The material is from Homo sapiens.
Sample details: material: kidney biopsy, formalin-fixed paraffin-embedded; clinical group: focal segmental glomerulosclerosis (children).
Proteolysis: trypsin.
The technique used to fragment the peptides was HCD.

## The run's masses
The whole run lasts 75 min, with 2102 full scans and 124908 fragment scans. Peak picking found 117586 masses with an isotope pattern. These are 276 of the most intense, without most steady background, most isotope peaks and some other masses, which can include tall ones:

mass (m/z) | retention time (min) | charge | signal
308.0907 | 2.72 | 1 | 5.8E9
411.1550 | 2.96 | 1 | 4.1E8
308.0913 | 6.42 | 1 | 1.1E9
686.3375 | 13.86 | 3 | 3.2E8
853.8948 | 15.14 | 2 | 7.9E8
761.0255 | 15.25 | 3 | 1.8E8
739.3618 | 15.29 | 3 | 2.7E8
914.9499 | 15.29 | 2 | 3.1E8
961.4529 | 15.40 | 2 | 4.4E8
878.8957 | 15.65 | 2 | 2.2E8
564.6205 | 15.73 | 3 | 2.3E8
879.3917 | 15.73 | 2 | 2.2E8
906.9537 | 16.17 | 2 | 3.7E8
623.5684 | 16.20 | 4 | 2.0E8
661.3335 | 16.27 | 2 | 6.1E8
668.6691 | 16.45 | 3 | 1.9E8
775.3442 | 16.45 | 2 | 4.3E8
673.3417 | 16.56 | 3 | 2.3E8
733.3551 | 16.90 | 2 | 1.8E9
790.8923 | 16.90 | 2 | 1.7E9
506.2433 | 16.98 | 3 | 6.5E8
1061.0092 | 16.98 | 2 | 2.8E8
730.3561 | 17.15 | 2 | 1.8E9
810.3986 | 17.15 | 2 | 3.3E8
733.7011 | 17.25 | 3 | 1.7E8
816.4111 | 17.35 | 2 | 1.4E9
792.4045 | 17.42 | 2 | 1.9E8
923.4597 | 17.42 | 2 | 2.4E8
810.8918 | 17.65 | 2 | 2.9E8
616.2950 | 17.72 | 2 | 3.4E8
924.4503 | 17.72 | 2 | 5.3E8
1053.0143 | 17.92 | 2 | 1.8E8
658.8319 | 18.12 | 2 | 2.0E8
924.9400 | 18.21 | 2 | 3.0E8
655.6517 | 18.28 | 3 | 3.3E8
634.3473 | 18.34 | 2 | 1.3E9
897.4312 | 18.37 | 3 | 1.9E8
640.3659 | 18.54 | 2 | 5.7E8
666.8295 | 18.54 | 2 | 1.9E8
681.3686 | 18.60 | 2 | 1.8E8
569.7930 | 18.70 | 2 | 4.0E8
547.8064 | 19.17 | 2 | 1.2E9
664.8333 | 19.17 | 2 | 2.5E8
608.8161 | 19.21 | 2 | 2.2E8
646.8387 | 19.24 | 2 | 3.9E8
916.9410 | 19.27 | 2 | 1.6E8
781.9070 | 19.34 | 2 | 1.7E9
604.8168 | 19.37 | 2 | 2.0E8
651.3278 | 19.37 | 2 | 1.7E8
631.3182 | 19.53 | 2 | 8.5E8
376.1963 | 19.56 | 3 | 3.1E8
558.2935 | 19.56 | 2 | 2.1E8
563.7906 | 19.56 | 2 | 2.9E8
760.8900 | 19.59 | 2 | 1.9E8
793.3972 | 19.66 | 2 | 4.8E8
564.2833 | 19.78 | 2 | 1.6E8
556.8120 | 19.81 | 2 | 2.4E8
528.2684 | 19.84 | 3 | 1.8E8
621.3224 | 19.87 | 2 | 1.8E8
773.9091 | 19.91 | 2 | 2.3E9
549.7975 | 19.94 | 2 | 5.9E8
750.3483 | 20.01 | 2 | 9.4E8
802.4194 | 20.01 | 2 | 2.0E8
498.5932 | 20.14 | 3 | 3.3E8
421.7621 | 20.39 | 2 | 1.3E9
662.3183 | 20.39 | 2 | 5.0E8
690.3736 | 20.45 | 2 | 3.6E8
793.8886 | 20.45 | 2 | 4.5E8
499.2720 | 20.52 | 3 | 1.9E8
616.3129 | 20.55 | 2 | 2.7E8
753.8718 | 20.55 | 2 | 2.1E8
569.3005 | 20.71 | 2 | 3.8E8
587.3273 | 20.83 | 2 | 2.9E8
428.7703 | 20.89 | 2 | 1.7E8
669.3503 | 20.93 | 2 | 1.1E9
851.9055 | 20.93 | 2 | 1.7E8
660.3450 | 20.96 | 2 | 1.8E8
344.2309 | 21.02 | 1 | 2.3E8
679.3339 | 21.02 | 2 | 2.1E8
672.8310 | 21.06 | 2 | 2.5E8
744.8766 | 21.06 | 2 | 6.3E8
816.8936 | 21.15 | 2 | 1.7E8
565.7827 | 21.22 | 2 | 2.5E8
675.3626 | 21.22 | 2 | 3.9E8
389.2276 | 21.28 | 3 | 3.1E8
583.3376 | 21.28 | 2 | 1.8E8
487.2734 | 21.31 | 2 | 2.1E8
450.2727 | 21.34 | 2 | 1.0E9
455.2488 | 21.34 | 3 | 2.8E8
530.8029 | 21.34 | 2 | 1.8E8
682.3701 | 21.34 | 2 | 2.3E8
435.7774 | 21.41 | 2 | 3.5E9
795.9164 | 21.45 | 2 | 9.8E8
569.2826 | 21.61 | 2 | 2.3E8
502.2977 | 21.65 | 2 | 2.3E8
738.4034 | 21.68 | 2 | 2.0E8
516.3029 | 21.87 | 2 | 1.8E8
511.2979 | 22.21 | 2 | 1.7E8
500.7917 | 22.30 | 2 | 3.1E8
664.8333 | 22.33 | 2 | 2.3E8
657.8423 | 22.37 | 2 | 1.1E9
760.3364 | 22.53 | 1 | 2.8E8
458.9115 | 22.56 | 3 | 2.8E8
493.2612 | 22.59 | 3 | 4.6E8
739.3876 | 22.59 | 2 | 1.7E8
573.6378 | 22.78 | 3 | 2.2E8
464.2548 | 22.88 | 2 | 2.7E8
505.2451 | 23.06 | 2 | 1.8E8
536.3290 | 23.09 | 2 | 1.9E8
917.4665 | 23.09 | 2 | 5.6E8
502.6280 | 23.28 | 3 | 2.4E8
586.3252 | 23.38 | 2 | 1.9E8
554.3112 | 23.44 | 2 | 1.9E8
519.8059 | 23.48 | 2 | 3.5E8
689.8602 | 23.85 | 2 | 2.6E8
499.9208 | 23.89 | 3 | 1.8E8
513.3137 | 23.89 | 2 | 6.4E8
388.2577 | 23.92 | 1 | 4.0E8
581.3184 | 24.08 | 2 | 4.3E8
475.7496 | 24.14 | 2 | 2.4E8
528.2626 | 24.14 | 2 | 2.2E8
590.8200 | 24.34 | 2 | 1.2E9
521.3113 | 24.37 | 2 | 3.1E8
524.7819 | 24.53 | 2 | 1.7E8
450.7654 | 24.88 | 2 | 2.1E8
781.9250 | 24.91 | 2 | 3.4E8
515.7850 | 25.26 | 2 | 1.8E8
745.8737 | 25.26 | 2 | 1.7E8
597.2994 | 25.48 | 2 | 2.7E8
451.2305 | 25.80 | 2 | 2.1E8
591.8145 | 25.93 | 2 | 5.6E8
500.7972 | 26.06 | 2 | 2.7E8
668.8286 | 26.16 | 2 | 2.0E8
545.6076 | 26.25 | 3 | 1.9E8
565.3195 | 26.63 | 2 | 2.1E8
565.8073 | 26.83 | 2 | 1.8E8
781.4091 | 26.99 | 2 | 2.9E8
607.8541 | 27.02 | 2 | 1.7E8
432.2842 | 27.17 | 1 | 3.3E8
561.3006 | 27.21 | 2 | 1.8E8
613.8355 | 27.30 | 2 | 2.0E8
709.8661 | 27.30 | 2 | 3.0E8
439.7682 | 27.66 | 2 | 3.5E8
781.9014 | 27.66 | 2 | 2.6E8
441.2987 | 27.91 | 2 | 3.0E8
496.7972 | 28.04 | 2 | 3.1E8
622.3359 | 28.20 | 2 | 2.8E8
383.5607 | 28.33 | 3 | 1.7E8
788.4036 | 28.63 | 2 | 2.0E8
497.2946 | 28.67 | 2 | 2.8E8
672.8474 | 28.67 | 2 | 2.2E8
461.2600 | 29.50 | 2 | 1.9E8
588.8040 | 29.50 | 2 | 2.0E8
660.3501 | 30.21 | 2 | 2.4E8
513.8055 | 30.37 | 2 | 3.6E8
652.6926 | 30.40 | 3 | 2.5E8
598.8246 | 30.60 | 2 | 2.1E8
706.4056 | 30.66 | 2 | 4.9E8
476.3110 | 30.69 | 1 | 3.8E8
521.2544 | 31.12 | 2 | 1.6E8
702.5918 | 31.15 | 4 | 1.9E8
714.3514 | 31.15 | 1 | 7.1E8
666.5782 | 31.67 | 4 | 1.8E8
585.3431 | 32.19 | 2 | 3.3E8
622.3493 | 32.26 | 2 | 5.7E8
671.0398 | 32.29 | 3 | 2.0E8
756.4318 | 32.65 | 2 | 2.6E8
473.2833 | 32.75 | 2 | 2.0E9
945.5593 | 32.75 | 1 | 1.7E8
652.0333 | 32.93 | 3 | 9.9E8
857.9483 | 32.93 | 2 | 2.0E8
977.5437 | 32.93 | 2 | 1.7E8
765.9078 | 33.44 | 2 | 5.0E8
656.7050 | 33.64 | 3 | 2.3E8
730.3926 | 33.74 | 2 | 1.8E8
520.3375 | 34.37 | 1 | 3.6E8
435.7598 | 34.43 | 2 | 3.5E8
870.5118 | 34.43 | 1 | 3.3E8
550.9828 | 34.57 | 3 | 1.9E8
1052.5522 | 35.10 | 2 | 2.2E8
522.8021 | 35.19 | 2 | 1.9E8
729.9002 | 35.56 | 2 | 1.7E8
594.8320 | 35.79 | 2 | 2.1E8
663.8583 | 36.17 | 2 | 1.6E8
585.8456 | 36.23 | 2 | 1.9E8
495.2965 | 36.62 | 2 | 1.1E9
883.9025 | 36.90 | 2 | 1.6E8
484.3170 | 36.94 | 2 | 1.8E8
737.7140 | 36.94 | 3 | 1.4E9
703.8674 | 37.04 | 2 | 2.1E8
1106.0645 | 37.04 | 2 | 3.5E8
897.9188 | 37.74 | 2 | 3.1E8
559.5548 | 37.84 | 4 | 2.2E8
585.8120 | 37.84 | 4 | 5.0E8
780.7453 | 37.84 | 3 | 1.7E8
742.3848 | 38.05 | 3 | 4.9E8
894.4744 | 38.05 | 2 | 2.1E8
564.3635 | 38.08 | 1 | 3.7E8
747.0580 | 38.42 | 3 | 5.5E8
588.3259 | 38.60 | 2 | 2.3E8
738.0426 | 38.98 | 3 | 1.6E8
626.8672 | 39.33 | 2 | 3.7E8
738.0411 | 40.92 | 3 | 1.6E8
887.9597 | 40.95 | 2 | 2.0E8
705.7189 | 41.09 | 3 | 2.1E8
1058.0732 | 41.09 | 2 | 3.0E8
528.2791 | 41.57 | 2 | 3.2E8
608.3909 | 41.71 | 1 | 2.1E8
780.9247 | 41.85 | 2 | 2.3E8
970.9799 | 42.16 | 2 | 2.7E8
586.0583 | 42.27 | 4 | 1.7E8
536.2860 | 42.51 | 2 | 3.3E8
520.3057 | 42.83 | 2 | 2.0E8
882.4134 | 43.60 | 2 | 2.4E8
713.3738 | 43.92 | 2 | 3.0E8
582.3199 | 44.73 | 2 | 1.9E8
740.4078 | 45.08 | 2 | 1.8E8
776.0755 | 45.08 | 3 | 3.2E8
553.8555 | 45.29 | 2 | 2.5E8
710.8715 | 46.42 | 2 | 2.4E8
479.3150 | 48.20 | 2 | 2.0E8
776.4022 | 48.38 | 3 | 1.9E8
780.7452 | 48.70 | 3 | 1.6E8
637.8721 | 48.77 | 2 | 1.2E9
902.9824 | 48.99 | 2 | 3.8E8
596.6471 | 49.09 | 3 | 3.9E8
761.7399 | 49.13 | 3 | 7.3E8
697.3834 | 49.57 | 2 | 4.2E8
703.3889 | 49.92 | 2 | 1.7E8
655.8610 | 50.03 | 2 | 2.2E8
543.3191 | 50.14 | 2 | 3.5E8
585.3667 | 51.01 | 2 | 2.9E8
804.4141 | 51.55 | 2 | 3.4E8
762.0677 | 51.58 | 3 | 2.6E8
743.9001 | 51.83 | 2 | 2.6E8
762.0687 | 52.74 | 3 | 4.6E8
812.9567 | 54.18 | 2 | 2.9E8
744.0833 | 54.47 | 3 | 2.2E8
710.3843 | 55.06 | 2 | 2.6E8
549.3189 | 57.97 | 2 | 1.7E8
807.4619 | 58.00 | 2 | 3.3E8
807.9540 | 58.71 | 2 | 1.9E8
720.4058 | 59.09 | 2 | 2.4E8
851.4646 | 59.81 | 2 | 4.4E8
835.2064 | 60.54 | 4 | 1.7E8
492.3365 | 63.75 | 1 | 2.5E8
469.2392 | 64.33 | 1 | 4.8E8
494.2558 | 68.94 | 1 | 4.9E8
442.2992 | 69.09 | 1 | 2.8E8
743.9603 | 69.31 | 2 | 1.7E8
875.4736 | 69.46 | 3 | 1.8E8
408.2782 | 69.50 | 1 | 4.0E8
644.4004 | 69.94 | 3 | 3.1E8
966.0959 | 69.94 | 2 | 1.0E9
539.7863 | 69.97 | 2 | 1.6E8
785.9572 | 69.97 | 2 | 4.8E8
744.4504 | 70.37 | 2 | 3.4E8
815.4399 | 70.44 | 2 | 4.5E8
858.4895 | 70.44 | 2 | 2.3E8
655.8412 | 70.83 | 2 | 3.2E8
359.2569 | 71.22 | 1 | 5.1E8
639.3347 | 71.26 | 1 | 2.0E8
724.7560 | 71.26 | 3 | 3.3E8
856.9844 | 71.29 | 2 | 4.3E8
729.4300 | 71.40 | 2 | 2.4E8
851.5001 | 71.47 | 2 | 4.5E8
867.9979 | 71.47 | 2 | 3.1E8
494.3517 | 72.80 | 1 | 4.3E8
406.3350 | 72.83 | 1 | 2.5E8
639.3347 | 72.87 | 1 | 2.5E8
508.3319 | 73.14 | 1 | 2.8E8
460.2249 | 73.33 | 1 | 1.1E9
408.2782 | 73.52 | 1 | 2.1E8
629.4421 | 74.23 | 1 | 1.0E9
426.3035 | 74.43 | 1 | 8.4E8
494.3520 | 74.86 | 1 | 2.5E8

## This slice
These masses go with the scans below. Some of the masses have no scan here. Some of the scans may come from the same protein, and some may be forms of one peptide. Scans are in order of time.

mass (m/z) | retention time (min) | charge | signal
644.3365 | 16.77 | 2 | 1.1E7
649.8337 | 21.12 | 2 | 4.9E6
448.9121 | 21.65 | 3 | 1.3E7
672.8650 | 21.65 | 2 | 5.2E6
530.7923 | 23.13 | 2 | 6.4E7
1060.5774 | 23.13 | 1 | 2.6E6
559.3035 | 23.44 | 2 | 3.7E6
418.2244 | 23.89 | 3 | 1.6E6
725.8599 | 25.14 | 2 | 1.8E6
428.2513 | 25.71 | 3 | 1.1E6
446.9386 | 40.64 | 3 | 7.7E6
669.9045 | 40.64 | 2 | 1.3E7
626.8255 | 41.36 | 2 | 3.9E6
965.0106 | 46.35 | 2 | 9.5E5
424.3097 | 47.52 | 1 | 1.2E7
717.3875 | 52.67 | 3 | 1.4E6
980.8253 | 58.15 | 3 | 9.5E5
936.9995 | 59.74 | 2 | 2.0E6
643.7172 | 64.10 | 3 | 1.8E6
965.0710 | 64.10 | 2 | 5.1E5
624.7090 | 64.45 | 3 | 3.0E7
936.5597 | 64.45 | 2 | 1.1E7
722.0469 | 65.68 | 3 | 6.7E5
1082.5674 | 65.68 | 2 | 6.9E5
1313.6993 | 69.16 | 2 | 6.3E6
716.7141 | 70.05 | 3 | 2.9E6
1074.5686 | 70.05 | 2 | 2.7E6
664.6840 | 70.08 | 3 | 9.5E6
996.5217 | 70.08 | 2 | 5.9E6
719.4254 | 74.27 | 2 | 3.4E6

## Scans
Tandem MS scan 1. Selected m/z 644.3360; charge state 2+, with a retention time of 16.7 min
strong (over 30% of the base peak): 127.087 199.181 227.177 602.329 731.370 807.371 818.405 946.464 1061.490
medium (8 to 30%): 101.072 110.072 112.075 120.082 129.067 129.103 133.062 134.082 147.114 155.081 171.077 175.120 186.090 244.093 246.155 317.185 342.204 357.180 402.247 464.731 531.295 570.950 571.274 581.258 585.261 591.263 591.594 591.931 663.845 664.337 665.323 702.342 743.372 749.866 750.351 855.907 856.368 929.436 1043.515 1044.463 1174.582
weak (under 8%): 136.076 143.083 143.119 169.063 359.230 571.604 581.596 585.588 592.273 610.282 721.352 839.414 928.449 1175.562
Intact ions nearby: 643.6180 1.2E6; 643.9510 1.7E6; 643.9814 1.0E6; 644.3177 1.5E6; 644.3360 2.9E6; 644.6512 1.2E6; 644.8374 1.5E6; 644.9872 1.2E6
Annotation: 101.072 is immonium Q, 175.120 is y1, 199.181 is a2, 227.177 is b2, 244.093 is int DQ, 246.155 is y2, 342.204 is b3, 357.180 is int LDQ, 402.247 is y3, 464.731 is y8-H2O(2+), 531.295 is y4, 602.329 is y5, 731.370 is y6, 818.405 is y7, 928.449 is y8-H2O, 929.436 is y8-NH3, 946.464 is y8, 1044.463 is y9-NH3, 1061.490 is y9, 1174.582 is y10
Sequence: ILDQSEAEK[Formyl]AR
Conf.: good
Not ruled out: none

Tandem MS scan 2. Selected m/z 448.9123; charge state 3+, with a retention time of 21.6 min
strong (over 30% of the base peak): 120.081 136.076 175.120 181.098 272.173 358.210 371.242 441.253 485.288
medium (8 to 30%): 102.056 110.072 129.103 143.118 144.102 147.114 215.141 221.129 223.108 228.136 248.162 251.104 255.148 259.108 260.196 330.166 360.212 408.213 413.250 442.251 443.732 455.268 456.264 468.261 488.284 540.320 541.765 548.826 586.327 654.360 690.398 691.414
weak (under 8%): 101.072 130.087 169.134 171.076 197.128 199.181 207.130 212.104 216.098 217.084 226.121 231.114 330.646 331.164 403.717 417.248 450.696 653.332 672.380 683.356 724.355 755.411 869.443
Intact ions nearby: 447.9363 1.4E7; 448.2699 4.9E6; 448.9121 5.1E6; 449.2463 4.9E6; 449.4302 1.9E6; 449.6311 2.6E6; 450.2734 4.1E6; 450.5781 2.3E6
Annotation: 102.056 is immonium E, 120.081 is immonium F, 175.120 is y1, 223.108 is b4-NH3(2+), 371.242 is y3, 442.251 is y9(2+), 672.380 is y6
Sequence: KGEFPGGLMGPVR
Conf.: good
Not ruled out: none

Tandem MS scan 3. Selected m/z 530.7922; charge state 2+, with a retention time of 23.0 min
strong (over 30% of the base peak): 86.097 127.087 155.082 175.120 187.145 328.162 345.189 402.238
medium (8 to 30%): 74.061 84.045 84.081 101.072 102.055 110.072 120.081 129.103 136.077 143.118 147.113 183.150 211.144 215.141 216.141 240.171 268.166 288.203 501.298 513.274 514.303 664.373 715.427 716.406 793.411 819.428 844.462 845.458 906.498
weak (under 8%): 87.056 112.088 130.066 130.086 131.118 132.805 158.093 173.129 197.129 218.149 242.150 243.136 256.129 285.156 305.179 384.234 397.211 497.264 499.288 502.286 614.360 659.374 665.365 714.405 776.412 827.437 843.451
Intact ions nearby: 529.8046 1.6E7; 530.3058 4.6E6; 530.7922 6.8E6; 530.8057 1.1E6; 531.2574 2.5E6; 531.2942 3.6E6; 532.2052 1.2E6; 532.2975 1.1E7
Annotation: 84.045 is immonium E-H2O, 84.081 is immonium K-NH3, 86.097 is immonium L/I, 102.055 is immonium E, 127.087 is a2, 129.103 is y1-H2O, 130.086 is y1-NH3, 136.077 is immonium Y, 147.113 is y1, 155.082 is b2, 183.150 is int PL-CO, 197.129 is int VP, 211.144 is int PL, 215.141 is int LE-CO, 218.149 is y2, 240.171 is a3, 242.150 is y5-H2O(2+), 243.136 is int LE, 256.129 is int PSA, 268.166 is b3, 305.179 is y3, 397.211 is b4, 402.238 is y4, 501.298 is y5, 502.286 is y9(2+), 664.373 is y6, 793.411 is y7, 906.498 is y8
Sequence: GPLEYVPSAK
Conf.: firm
Not ruled out: none

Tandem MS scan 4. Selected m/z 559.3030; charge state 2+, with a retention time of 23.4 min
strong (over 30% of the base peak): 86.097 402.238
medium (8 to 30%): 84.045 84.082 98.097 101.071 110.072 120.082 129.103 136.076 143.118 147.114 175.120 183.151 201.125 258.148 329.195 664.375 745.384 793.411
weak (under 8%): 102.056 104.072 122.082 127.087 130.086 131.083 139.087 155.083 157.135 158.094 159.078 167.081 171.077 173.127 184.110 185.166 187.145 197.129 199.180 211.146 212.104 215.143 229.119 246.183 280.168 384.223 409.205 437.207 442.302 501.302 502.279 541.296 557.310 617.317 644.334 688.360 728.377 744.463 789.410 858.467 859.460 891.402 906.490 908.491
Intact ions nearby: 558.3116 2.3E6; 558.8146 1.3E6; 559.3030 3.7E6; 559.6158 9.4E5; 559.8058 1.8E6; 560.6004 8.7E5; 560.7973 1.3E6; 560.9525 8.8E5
Relative to scan 3, the neutral mass is about 57.02 Da heavier. Recurring here: that scan's y1, y4, y5, y6, y7, y8 and y9(2+). Moved by the same mass: that scan's b2 to 212.104.
Annotation: 84.045 is immonium E-H2O, 84.082 is immonium K-NH3, 86.097 is immonium L/I, 102.056 is immonium E, 129.103 is y1-H2O, 130.086 is y1-NH3, 136.076 is immonium Y, 147.114 is y1, 184.110 is a2, 201.125 is y2-NH3, 212.104 is b2, 384.223 is y4-H2O, 402.238 is y4, 501.302 is y5, 502.279 is y9(2+), 664.375 is y6, 793.411 is y7, 906.490 is y8
Sequence: [Carbamidomethyl]-GPLEYVPSAK
Conf.: good
Not ruled out: none

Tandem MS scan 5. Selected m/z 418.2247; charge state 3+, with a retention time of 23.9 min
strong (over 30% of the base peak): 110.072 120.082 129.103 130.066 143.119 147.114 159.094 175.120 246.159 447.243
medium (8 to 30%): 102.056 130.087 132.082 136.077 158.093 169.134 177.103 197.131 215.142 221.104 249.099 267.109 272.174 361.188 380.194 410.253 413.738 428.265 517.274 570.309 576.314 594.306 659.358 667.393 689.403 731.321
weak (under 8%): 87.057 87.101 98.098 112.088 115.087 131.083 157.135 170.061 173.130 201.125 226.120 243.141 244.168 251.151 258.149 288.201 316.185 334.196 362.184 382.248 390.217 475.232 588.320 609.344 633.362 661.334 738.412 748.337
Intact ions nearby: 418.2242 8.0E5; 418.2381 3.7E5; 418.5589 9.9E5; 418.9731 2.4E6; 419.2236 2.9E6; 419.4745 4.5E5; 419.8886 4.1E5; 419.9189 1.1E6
Annotation: 120.082 is immonium F, 129.103 is y1-H2O, 130.087 is y1-NH3, 147.114 is y1, 159.094 is immonium W, 390.217 is y3, 447.243 is y4, 570.309 is b5-H2O, 576.314 is y10(2+), 588.320 is b5, 594.306 is y5, 659.358 is b6
Sequence: TWK[Methyl]GTAFGGWK
Conf.: good
Not ruled out: none

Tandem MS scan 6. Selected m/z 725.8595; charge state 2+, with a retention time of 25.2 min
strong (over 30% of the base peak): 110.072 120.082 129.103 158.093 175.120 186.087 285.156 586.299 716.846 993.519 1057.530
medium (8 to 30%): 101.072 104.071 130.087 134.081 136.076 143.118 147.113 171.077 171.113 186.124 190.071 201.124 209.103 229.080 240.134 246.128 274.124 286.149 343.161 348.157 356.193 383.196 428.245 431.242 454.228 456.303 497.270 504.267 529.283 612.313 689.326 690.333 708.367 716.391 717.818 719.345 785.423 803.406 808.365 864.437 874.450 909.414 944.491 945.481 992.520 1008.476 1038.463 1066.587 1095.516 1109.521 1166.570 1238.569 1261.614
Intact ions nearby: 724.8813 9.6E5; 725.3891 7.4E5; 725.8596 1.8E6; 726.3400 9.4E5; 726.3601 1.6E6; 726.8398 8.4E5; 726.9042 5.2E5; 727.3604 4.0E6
Annotation: 110.072 is immonium H, 120.082 is immonium F, 129.103 is y1-H2O, 130.087 is y1-NH3, 147.113 is y1, 158.093 is a2, 186.087 is b2, 285.156 is b3, 356.193 is b4, 431.242 is y3, 716.846 is parent-H2O(2+), 808.365 is y6, 909.414 is y7, 1008.476 is y8, 1095.516 is y9
Sequence: [Carbamidomethyl]-GAVASVTFDDFHK
Conf.: fair
Not ruled out: none

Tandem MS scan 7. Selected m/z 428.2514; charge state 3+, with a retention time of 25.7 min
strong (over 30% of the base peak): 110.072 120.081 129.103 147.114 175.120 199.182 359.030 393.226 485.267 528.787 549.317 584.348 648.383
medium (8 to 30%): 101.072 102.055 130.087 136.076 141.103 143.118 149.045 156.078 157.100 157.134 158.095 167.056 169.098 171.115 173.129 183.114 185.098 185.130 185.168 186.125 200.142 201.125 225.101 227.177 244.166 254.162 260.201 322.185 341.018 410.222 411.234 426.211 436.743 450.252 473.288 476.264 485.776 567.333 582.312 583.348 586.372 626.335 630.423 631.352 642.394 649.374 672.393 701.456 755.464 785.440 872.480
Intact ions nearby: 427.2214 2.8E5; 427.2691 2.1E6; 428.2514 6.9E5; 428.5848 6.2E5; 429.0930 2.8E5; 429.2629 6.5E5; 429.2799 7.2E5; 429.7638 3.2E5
Annotation: 101.072 is immonium Q, 110.072 is immonium H, 120.081 is immonium F, 158.095 is y1-NH3, 173.129 is int LS-CO, 175.120 is y1, 183.114 is int LS-H2O, 199.182 is a2, 201.125 is int LS, 225.101 is int SH, 227.177 is b2, 322.185 is y2, 393.226 is y6(2+), 436.743 is y7(2+), 450.252 is y3, 476.264 is y8-H2O(2+), 485.267 is y8(2+), 528.787 is y9(2+), 549.317 is y4, 631.352 is y5-NH3, 648.383 is y5, 785.440 is y6, 872.480 is y7
Sequence: LLSPSHVVQFR
Conf.: firm
Not ruled out: none

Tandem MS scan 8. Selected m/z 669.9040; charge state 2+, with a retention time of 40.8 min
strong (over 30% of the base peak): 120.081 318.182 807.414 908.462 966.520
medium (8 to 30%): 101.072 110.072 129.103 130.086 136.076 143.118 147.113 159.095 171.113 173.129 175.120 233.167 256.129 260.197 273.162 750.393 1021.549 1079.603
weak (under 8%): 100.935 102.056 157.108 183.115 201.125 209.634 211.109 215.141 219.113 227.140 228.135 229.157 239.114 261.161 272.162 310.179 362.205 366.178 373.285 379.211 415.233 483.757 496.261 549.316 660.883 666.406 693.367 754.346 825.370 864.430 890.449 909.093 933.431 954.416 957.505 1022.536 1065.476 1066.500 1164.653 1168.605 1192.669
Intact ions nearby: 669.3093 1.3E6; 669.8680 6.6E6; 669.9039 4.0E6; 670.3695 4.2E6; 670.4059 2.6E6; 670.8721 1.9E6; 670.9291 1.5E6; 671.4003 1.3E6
Annotation: 129.103 is y1-H2O, 130.086 is y1-NH3, 147.113 is y1, 260.197 is y2, 373.285 is y3, 483.757 is b8(2+), 660.883 is parent-H2O(2+), 666.406 is b5, 966.520 is b8, 1079.603 is b9, 1192.669 is b10
Sequence: RPIWINADILK
Conf.: good
Not ruled out: none

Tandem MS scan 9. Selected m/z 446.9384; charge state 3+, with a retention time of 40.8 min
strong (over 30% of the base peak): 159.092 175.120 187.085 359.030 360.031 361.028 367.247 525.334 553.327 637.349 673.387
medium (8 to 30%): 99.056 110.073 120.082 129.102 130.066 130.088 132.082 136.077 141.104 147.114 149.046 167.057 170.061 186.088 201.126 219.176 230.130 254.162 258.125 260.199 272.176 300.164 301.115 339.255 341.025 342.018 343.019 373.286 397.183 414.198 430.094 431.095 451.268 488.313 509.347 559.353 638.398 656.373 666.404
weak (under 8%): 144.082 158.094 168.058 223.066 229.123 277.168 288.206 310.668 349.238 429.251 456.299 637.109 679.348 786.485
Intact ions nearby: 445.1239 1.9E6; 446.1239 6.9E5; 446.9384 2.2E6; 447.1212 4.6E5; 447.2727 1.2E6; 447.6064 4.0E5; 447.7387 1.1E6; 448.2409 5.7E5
Same neutral mass as scan 8, in a different charge state and at about the same time. The peaks in common include scan 8's b5, y1, y2 and y3.
Annotation: 129.102 is y1-H2O, 130.088 is y1-NH3, 147.114 is y1, 159.092 is immonium W, 175.120 is b3-H2O(2+), 254.162 is b2, 260.199 is y2, 277.168 is b4(2+), 301.115 is int NAD, 339.255 is a3, 349.238 is b3-H2O, 367.247 is b3, 373.286 is y3, 414.198 is int INAD, 488.313 is y4, 525.334 is a4, 553.327 is b4, 559.353 is y5, 656.373 is y6-NH3, 666.404 is b5, 673.387 is y6, 786.485 is y7
Sequence: RPIWINADILK
Conf.: firm
Not ruled out: none

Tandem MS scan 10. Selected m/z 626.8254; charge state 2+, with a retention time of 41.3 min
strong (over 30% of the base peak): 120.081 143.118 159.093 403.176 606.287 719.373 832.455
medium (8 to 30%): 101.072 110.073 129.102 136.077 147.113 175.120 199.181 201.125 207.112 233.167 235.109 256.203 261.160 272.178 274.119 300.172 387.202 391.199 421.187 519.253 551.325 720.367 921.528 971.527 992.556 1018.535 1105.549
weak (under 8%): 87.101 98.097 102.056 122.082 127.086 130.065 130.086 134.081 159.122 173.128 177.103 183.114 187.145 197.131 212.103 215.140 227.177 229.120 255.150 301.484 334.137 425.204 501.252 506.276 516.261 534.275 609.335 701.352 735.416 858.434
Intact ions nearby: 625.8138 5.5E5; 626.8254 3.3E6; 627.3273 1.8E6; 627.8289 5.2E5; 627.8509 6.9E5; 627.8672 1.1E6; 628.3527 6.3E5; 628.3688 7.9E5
Annotation: 101.072 is immonium Q, 102.056 is immonium E, 120.081 is immonium F, 159.093 is immonium W, 173.128 is int LS-CO, 175.120 is y1, 183.114 is int LS-H2O, 199.181 is int LL-CO, 201.125 is int LS, 207.112 is a2, 227.177 is int LL, 235.109 is b2, 272.178 is int WL-CO, 274.119 is int SW, 300.172 is int WL, 387.202 is int SWL, 391.199 is y3, 403.176 is b3-H2O, 421.187 is b3, 501.252 is y8-NH3(2+), 506.276 is a4, 516.261 is b4-H2O, 519.253 is y4, 534.275 is b4, 606.287 is y5, 701.352 is y6-H2O, 719.373 is y6, 832.455 is y7, 1018.535 is y8
Sequence: FSWLLSQSER
Conf.: firm
Not ruled out: none

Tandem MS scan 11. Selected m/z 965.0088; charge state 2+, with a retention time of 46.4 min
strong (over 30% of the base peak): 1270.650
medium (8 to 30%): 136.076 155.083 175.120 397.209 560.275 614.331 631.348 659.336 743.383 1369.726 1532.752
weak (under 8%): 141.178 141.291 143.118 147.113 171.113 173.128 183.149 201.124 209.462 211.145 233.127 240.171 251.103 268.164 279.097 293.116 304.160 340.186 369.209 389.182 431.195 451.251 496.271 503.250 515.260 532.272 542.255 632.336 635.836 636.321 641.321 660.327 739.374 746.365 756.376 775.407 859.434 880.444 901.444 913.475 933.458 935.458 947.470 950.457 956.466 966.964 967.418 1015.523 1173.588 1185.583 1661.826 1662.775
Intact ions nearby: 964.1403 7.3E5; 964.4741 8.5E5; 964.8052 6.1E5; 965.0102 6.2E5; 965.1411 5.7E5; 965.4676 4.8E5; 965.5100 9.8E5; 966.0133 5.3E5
Compared with scan 3, this peptide measures about 868.43 Da heavier. The peaks in common include scan 3's b2, b3 and b4. Shifted by that mass: that scan's y1 to 1015.523 (y8 here), y3 to 1173.588 (y10 here), y4 to 1270.650 (y11 here), y5 to 1369.726 (y12 here), y7 to 1661.826 (y14 here).
Annotation: 136.076 is immonium Y, 155.083 is b2, 175.120 is y1, 183.149 is int PL-CO, 211.145 is int PL, 240.171 is a3, 268.164 is b3, 304.160 is y2, 340.186 is int PLE, 369.209 is a4, 397.209 is b4, 503.250 is int PLEY, 532.272 is y4, 542.255 is b5-H2O, 560.275 is b5, 631.348 is y5, 635.836 is y11(2+), 641.321 is b6-H2O, 659.336 is b6, 1015.523 is y8, 1173.588 is y10, 1270.650 is y11, 1369.726 is y12, 1661.826 is y14
Sequence: GPLEYVPSAK[Formyl]VEVVEER
Conf.: good
Not ruled out: none

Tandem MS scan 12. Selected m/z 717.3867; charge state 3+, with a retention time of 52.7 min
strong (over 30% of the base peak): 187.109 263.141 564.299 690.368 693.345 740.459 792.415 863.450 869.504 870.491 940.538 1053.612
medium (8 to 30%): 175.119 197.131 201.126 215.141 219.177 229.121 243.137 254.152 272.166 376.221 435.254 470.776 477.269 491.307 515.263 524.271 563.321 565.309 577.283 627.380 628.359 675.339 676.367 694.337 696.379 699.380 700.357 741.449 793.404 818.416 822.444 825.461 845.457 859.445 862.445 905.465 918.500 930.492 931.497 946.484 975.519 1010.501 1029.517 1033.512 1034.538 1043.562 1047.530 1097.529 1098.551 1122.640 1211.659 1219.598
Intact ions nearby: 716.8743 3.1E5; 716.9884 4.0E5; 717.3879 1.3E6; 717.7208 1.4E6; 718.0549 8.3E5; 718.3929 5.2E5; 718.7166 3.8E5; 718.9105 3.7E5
Annotation: 201.126 is y2-NH3, 215.141 is int EL-CO, 229.121 is int VE, 243.137 is int EL, 254.152 is b2-H2O, 272.166 is b2, 376.221 is y4, 435.254 is b7(2+), 470.776 is b8(2+), 477.269 is y5, 564.299 is y6, 627.380 is b5, 675.339 is y7-H2O, 693.345 is y7, 740.459 is b6, 792.415 is y8, 863.450 is y9, 869.504 is b7, 940.538 is b8, 946.484 is y10-CH4SO, 1010.501 is y10, 1053.612 is b9, 1097.529 is y11, 1122.640 is b10-H2O
Sequence: K[Methyl]ELLELEALSM[Oxidation]AVESTGTAK
Conf.: tentative
Not ruled out: KE[Methyl]LLELEALSM[Oxidation]AVESTGTAK, speculative; KELLE[Methyl]LEALSM[Oxidation]AVESTGTAK, speculative

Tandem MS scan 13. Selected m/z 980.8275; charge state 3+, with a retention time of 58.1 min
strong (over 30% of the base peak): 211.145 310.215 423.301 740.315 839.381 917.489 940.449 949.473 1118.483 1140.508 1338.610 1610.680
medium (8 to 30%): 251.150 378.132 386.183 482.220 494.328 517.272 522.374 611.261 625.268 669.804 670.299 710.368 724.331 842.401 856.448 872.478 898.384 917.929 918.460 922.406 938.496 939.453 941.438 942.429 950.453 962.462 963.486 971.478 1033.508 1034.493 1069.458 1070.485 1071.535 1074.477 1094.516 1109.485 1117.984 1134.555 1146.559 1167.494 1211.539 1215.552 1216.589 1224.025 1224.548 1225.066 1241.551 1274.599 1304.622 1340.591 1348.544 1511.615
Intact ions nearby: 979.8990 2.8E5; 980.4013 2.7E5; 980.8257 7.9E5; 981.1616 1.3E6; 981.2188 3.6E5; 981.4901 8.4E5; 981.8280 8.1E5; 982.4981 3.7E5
Annotation: 310.215 is int PLV, 423.301 is int IPLV, 482.220 is y3, 494.328 is b5, 611.261 is y4, 669.804 is y11(2+), 740.315 is y5, 839.381 is y6, 922.406 is y7-H2O, 1069.458 is y8, 1074.477 is y19(2+), 1109.485 is y20-NH3(2+), 1117.984 is y20(2+), 1118.483 is y20(2+) isotope, 1140.508 is y9, 1215.552 is y22-NH3(2+), 1241.551 is y10, 1338.610 is y11
Sequence: AIPLVLVSGNHDIGN[Deamidated]TPTAETVEEFC[Carbamidomethyl]R
Conf.: tentative
Not ruled out: AIPLVLVSGN[Deamidated]HDIGNTPTAETVEEFC[Carbamidomethyl]R, tentative

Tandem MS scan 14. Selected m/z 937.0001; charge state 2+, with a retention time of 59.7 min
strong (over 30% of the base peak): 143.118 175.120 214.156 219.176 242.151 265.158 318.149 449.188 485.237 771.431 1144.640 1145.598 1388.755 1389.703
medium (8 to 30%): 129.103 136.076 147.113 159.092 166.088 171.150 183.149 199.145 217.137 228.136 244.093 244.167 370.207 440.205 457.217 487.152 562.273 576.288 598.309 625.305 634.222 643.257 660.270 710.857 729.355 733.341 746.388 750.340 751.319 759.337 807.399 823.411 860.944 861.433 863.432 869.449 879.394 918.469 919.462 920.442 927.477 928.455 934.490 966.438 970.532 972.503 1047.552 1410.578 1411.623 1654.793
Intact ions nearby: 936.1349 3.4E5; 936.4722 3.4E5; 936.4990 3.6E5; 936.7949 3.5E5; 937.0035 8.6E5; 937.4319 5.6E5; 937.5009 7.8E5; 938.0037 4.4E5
Annotation: 129.103 is y1-H2O, 136.076 is immonium Y, 143.118 is a1, 147.113 is y1, 214.156 is a2, 242.151 is b2, 318.149 is int YPG, 370.207 is b3, 485.237 is b4, 729.355 is b6, 771.431 is y7, 807.399 is y14-H2O(2+), 934.490 is y8, 1047.552 is y9, 1144.640 is y10, 1388.755 is y12
Sequence: [Carbamidomethyl]-LAQDPFPLYPGEVLEK
Conf.: fair
Not ruled out: none

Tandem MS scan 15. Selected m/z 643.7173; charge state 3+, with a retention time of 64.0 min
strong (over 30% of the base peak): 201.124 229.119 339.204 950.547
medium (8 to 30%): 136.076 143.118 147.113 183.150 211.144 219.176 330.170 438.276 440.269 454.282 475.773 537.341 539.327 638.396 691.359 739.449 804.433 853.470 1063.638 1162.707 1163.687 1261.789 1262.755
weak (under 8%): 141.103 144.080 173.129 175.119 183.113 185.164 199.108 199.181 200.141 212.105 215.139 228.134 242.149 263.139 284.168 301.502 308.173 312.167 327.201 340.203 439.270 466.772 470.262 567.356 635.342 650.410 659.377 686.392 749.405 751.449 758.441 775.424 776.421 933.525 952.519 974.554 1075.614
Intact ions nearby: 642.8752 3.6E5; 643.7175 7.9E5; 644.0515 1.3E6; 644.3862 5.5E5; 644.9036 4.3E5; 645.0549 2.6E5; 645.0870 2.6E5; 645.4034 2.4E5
Annotation: 147.113 is y1, 183.150 is int PL-CO, 199.108 is int TP, 200.141 is int QV-CO, 201.124 is a2, 211.144 is int PL, 212.105 is int PN, 215.139 is int IT, 228.134 is int QV, 229.119 is b2, 242.149 is int LQ, 308.173 is int LH[Carbamidomethyl], 330.170 is b3, 339.204 is int PLQ, 438.276 is int PLQV, 454.282 is y3, 466.772 is y8-H2O(2+), 475.773 is y8(2+), 537.341 is int PLQVV, 567.356 is y4, 638.396 is y5, 691.359 is int PNTALH[Carbamidomethyl], 739.449 is y6, 749.405 is b7-H2O, 933.525 is y8-NH3, 950.547 is y8, 1063.638 is y9, 1162.707 is y10
Sequence: DITPLQVVLPNTALH[Carbamidomethyl]LK
Conf.: fair
Not ruled out: none

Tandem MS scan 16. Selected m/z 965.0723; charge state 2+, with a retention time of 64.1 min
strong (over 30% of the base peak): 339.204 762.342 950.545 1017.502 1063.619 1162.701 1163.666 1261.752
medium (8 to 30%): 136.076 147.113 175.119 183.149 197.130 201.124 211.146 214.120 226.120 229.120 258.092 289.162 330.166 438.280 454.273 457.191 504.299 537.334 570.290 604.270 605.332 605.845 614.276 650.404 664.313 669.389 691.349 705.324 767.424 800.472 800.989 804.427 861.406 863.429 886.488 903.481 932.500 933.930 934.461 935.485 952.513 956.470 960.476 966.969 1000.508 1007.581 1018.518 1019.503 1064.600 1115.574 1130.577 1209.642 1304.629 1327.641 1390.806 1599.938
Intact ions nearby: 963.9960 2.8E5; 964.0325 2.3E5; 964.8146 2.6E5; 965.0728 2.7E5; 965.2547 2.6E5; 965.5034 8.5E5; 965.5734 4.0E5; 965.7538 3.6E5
Annotation: 147.113 is y1, 201.124 is a2, 229.120 is b2, 330.166 is b3, 454.273 is y3, 537.334 is int PLQVV, 691.349 is int PNTALH[Carbamidomethyl], 767.424 is b7, 800.472 is y14(2+), 950.545 is y8, 1063.619 is y9, 1162.701 is y10, 1261.752 is y11, 1599.938 is y14
Sequence: DITPLQVVLPNTALH[Carbamidomethyl]LK
Conf.: fair
Not ruled out: none

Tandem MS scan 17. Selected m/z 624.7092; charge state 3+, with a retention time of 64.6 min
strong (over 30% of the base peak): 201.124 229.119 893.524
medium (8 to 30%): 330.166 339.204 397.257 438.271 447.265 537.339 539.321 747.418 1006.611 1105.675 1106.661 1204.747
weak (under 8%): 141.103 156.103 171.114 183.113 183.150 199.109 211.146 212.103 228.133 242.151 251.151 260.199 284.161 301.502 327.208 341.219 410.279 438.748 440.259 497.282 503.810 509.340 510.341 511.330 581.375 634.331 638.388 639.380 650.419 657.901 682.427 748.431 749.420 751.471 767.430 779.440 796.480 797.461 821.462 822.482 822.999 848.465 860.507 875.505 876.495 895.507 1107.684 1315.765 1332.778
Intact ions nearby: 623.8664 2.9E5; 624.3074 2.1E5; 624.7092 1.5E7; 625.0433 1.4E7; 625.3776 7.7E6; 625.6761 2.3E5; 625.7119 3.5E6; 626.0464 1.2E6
Annotation: 171.114 is int TP-CO, 183.150 is int PL-CO, 199.109 is int TP, 201.124 is a2, 211.146 is int PL, 212.103 is int PN, 228.133 is int QV, 229.119 is b2, 242.151 is int LQ, 251.151 is int LH, 260.199 is y2, 330.166 is b3, 339.204 is int PLQ, 341.219 is int LQV, 397.257 is y3, 438.271 is int PLQV, 438.748 is y8-NH3(2+), 447.265 is y8(2+), 503.810 is y9(2+), 510.341 is y4, 537.339 is int PLQVV, 581.375 is y5, 634.331 is int PNTALH, 657.901 is y12-H2O(2+), 682.427 is y6, 749.420 is b7-H2O, 767.430 is b7, 779.440 is y7-NH3, 796.480 is y7, 875.505 is y8-H2O, 876.495 is y8-NH3, 893.524 is y8, 1006.611 is y9, 1105.675 is y10, 1204.747 is y11, 1315.765 is y12-NH3
Sequence: DITPLQVVLPNTALHLK
Conf.: firm
Not ruled out: none

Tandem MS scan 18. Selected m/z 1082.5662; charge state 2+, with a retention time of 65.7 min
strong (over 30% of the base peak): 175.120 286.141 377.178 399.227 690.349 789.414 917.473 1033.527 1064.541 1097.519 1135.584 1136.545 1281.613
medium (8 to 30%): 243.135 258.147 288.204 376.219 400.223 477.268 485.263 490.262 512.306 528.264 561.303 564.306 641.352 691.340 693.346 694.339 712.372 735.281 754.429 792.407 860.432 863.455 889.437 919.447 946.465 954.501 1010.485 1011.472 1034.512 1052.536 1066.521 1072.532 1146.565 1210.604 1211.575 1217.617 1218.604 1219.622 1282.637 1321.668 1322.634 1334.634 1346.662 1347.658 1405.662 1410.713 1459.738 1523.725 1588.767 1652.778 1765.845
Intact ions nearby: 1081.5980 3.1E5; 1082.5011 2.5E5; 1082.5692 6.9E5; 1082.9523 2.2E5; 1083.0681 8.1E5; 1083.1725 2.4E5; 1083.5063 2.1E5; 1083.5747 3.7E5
Annotation: 258.147 is a2, 286.141 is b2, 376.219 is y4, 399.227 is b3, 477.268 is y5, 485.263 is int ELLE, 512.306 is b4, 564.306 is y6, 641.352 is b5, 693.346 is y7, 754.429 is b6, 792.407 is y8, 863.455 is y9, 954.501 is b8, 1010.485 is y10, 1097.519 is y11, 1210.604 is y12, 1281.613 is y13, 1652.778 is y16
Sequence: K[Formyl]ELLELEALSM[Oxidation]AVESTGTAK
Conf.: good
Not ruled out: none

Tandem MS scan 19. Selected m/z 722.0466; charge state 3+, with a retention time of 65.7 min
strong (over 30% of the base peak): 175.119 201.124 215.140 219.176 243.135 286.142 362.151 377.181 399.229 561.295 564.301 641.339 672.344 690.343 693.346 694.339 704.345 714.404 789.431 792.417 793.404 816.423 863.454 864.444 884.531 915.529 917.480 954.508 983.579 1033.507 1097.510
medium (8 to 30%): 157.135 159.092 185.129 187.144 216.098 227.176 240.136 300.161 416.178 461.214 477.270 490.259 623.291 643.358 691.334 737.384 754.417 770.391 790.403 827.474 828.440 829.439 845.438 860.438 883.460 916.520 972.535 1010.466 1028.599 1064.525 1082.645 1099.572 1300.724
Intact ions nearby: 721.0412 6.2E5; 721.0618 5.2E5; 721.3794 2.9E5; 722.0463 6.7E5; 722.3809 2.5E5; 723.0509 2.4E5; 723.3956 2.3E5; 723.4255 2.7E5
Same neutral mass as scan 18, at another charge and at about the same time. The peaks in common include scan 18's b8, y5, y6, y7, y8, y9, y10 and y11.
Annotation: 201.124 is y2-NH3, 286.142 is b2, 399.229 is b3, 477.270 is y5, 564.301 is y6, 641.339 is b5, 693.346 is y7, 792.417 is y8, 845.438 is y9-H2O, 863.454 is y9, 883.460 is b7, 954.508 is b8, 1010.466 is y10, 1097.510 is y11
Sequence: K[Formyl]ELLELEALSM[Oxidation]AVESTGTAK
Conf.: good
Not ruled out: none

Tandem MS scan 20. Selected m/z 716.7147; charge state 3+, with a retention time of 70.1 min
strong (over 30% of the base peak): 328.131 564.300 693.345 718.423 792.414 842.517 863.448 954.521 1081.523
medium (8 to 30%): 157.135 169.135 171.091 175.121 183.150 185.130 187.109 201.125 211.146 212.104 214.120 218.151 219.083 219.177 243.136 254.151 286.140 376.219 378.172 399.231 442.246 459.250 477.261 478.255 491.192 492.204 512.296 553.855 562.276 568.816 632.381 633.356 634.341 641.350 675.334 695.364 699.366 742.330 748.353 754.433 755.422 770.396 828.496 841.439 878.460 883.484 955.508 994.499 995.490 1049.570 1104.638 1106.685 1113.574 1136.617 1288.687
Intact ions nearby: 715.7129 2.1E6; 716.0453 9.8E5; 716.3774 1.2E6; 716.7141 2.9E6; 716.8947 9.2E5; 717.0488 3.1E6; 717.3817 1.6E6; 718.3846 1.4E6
Annotation: 157.135 is int AL-CO, 185.130 is int AL, 201.125 is y2-NH3, 218.151 is y2, 219.083 is int SM, 243.136 is int EL, 286.140 is b2, 376.219 is y4, 399.231 is b3, 442.246 is b7(2+), 459.250 is y5-H2O, 477.261 is y5, 564.300 is y6, 568.816 is b10-H2O(2+), 634.341 is b11-H2O(2+), 641.350 is b5, 675.334 is y7-H2O, 693.345 is y7, 754.433 is b6, 792.414 is y8, 863.448 is y9, 883.484 is b7, 954.521 is b8, 994.499 is y10, 1049.570 is b9-H2O, 1081.523 is y11, 1136.617 is b10-H2O
Sequence: K[Formyl]ELLELEALSMAVESTGTAK
Conf.: tentative
Not ruled out: [Formyl]-KELLELEALSMAVESTGTAK, tentative

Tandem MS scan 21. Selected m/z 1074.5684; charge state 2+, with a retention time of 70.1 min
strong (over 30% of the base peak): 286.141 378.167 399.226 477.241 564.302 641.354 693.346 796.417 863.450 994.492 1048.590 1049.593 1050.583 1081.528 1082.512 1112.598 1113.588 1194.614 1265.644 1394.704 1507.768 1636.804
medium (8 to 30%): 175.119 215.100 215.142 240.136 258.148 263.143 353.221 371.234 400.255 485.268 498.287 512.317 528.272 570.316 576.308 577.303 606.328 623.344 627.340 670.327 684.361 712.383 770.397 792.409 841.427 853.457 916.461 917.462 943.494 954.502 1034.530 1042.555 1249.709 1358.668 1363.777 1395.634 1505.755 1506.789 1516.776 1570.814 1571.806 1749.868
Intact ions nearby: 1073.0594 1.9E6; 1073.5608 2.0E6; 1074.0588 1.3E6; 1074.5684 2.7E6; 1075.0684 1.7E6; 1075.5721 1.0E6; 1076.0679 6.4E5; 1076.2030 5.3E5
Relative to scan 18, this peptide measures about 16.00 Da lighter. Shared peaks include scan 18's b3, b4, b5, b8, y6, y7, y8 and y9. Moved by the same mass: scan 18's y10 to 994.492, y11 to 1081.528, y12 to 1194.614, y13 to 1265.644, y16 to 1636.804.
Annotation: 258.148 is a2, 286.141 is b2, 371.234 is a3, 399.226 is b3, 512.317 is b4, 564.302 is y6, 623.344 is b5-H2O, 641.354 is b5, 693.346 is y7, 792.409 is y8, 863.450 is y9, 954.502 is b8, 994.492 is y10, 1049.593 is b9-H2O, 1050.583 is b9-NH3, 1081.528 is y11, 1194.614 is y12, 1265.644 is y13, 1394.704 is y14, 1507.768 is y15, 1636.804 is y16, 1749.868 is y17
Sequence: K[Formyl]ELLELEALSMAVESTGTAK
Conf.: good
Not ruled out: [Formyl]-KELLELEALSMAVESTGTAK, speculative

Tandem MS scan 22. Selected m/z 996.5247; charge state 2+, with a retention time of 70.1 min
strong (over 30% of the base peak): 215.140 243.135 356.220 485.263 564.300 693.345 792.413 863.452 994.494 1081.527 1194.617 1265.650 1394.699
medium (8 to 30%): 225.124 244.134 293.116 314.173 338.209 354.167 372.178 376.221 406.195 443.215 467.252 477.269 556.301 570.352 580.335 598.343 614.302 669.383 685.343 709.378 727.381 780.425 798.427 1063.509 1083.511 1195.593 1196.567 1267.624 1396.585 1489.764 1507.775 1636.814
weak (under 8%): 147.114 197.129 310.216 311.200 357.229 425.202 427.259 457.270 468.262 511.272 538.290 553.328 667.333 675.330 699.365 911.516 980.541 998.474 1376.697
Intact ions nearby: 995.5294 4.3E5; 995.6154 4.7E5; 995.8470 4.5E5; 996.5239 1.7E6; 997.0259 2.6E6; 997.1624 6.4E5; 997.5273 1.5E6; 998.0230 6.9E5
Against scan 21, the neutral mass is about 156.09 Da lighter. The peaks in common include that scan's y9, y10, y11, y12, y13, y14, y15 and y16. Shifted by that mass: scan 21's b3 to 243.135 (b2 here), b4 to 356.220 (b3 here), b5 to 485.263 (b4 here), b8 to 798.427 (b7 here).
Annotation: 147.114 is y1, 215.140 is a2, 225.124 is b2-H2O, 243.135 is b2, 314.173 is int LEA, 338.209 is b3-H2O, 354.167 is int ELE-H2O, 356.220 is b3, 372.178 is int ELE, 376.221 is y4, 427.259 is int LEAL, 443.215 is int ELEA, 457.270 is a4, 467.252 is b4-H2O, 477.269 is y5, 485.263 is b4, 564.300 is y6, 570.352 is a5, 580.335 is b5-H2O, 598.343 is b5, 675.330 is y7-H2O, 693.345 is y7, 709.378 is b6-H2O, 780.425 is b7-H2O, 792.413 is y8, 798.427 is b7, 863.452 is y9, 911.516 is b8, 980.541 is b9-H2O, 994.494 is y10, 1063.509 is y11-H2O, 1081.527 is y11, 1194.617 is y12, 1265.650 is y13, 1394.699 is y14, 1489.764 is y15-H2O, 1507.775 is y15, 1636.814 is y16
Sequence: ELLELEALSMAVESTGTAK
Conf.: firm
Not ruled out: none

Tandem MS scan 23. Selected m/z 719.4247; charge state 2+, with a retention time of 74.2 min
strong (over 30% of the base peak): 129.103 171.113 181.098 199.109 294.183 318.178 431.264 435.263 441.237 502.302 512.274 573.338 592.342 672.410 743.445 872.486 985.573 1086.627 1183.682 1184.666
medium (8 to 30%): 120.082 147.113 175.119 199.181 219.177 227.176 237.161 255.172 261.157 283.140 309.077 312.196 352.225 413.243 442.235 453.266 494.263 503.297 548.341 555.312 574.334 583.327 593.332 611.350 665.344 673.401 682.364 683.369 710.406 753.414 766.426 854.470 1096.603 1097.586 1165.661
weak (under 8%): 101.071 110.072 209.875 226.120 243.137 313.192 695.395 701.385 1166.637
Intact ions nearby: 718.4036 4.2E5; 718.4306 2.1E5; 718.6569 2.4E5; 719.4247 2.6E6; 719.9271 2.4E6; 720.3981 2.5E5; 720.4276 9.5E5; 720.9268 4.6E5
Annotation: 129.103 is y1-H2O, 147.113 is y1, 171.113 is int AV, 181.098 is int PT-H2O, 199.109 is int PT, 227.176 is a2, 237.161 is b2-H2O, 243.137 is int LE, 255.172 is b2, 261.157 is y2, 294.183 is int LPT-H2O, 312.196 is int LPT, 318.178 is y3, 352.225 is b3, 413.243 is int LEAV, 431.264 is y4, 435.263 is b4-H2O, 441.237 is int PTLE, 502.302 is y5, 512.274 is int PTLEA, 548.341 is b5-H2O, 573.338 is y6, 592.342 is y12(2+), 672.410 is y7, 695.395 is b6, 743.445 is y8, 854.470 is y9-H2O, 872.486 is y9, 985.573 is y10, 1086.627 is y11, 1165.661 is y12-H2O, 1166.637 is y12-NH3, 1183.682 is y12
Sequence: [Formyl]-ILPTLEAVAALGNK
Conf.: good
Not ruled out: none

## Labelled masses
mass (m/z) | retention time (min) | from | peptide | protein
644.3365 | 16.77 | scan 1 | ILDQSEAEK[Formyl]AR | MVP
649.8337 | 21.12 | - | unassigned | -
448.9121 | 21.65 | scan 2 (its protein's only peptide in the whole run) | KGEFPGGLMGPVR | USP34 (rests on one peptide)
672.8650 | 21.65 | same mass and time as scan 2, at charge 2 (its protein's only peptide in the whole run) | KGEFPGGLMGPVR | USP34 (rests on one peptide)
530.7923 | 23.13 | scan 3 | GPLEYVPSAK | MVP
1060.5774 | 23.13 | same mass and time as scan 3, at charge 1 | GPLEYVPSAK | MVP
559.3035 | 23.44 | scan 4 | [Carbamidomethyl]-GPLEYVPSAK | MVP
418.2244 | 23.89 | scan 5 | TWK[Methyl]GTAFGGWK | ADH5
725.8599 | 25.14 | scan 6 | [Carbamidomethyl]-GAVASVTFDDFHK (uncertain) | MVP, if the peptide is right
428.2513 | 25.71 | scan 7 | LLSPSHVVQFR | NOL9
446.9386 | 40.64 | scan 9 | RPIWINADILK | FAM151A
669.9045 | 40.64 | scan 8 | RPIWINADILK | FAM151A
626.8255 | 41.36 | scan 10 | FSWLLSQSER | FAM151A
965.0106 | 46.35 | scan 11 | GPLEYVPSAK[Formyl]VEVVEER | MVP
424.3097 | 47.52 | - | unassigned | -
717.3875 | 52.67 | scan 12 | K[Methyl]ELLELEALSM[Oxidation]AVESTGTAK (site uncertain) | MVP
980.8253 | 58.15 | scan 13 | AIPLVLVSGNHDIGN[Deamidated]TPTAETVEEFC[Carbamidomethyl]R (site uncertain) | CPPED1
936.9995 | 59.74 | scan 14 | [Carbamidomethyl]-LAQDPFPLYPGEVLEK (uncertain) | MVP, if the peptide is right
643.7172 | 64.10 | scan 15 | DITPLQVVLPNTALH[Carbamidomethyl]LK (uncertain) | MVP, if the peptide is right
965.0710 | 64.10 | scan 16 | DITPLQVVLPNTALH[Carbamidomethyl]LK (uncertain) | MVP, if the peptide is right
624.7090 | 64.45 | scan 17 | DITPLQVVLPNTALHLK | MVP
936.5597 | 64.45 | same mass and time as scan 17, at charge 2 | DITPLQVVLPNTALHLK | MVP
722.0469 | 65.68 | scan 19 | K[Formyl]ELLELEALSM[Oxidation]AVESTGTAK | MVP
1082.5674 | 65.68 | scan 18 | K[Formyl]ELLELEALSM[Oxidation]AVESTGTAK | MVP
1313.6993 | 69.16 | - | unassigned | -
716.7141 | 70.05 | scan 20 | K[Formyl]ELLELEALSMAVESTGTAK (site uncertain) | MVP
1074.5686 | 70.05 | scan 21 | K[Formyl]ELLELEALSMAVESTGTAK (site uncertain) | MVP
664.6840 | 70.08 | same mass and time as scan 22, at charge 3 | ELLELEALSMAVESTGTAK | MVP
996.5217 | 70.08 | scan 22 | ELLELEALSMAVESTGTAK | MVP
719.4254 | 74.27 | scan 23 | [Formyl]-ILPTLEAVAALGNK | ILF2

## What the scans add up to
- Scans 1, 3, 4, 11, 12, 17, 18, 19, 20, 21 and 22: 6 peptides of Major vault protein (MVP, Q14764). These scans cover residues 108-124, 361-377 and 693-723 of its 893 residues. Scans 6, 14, 15 and 16 may belong here too.
- Scans 8, 9 and 10: 2 peptides of Protein FAM151A (FAM151A, Q8WW52). These scans cover residues 168-178 and 258-267 of its 585 residues.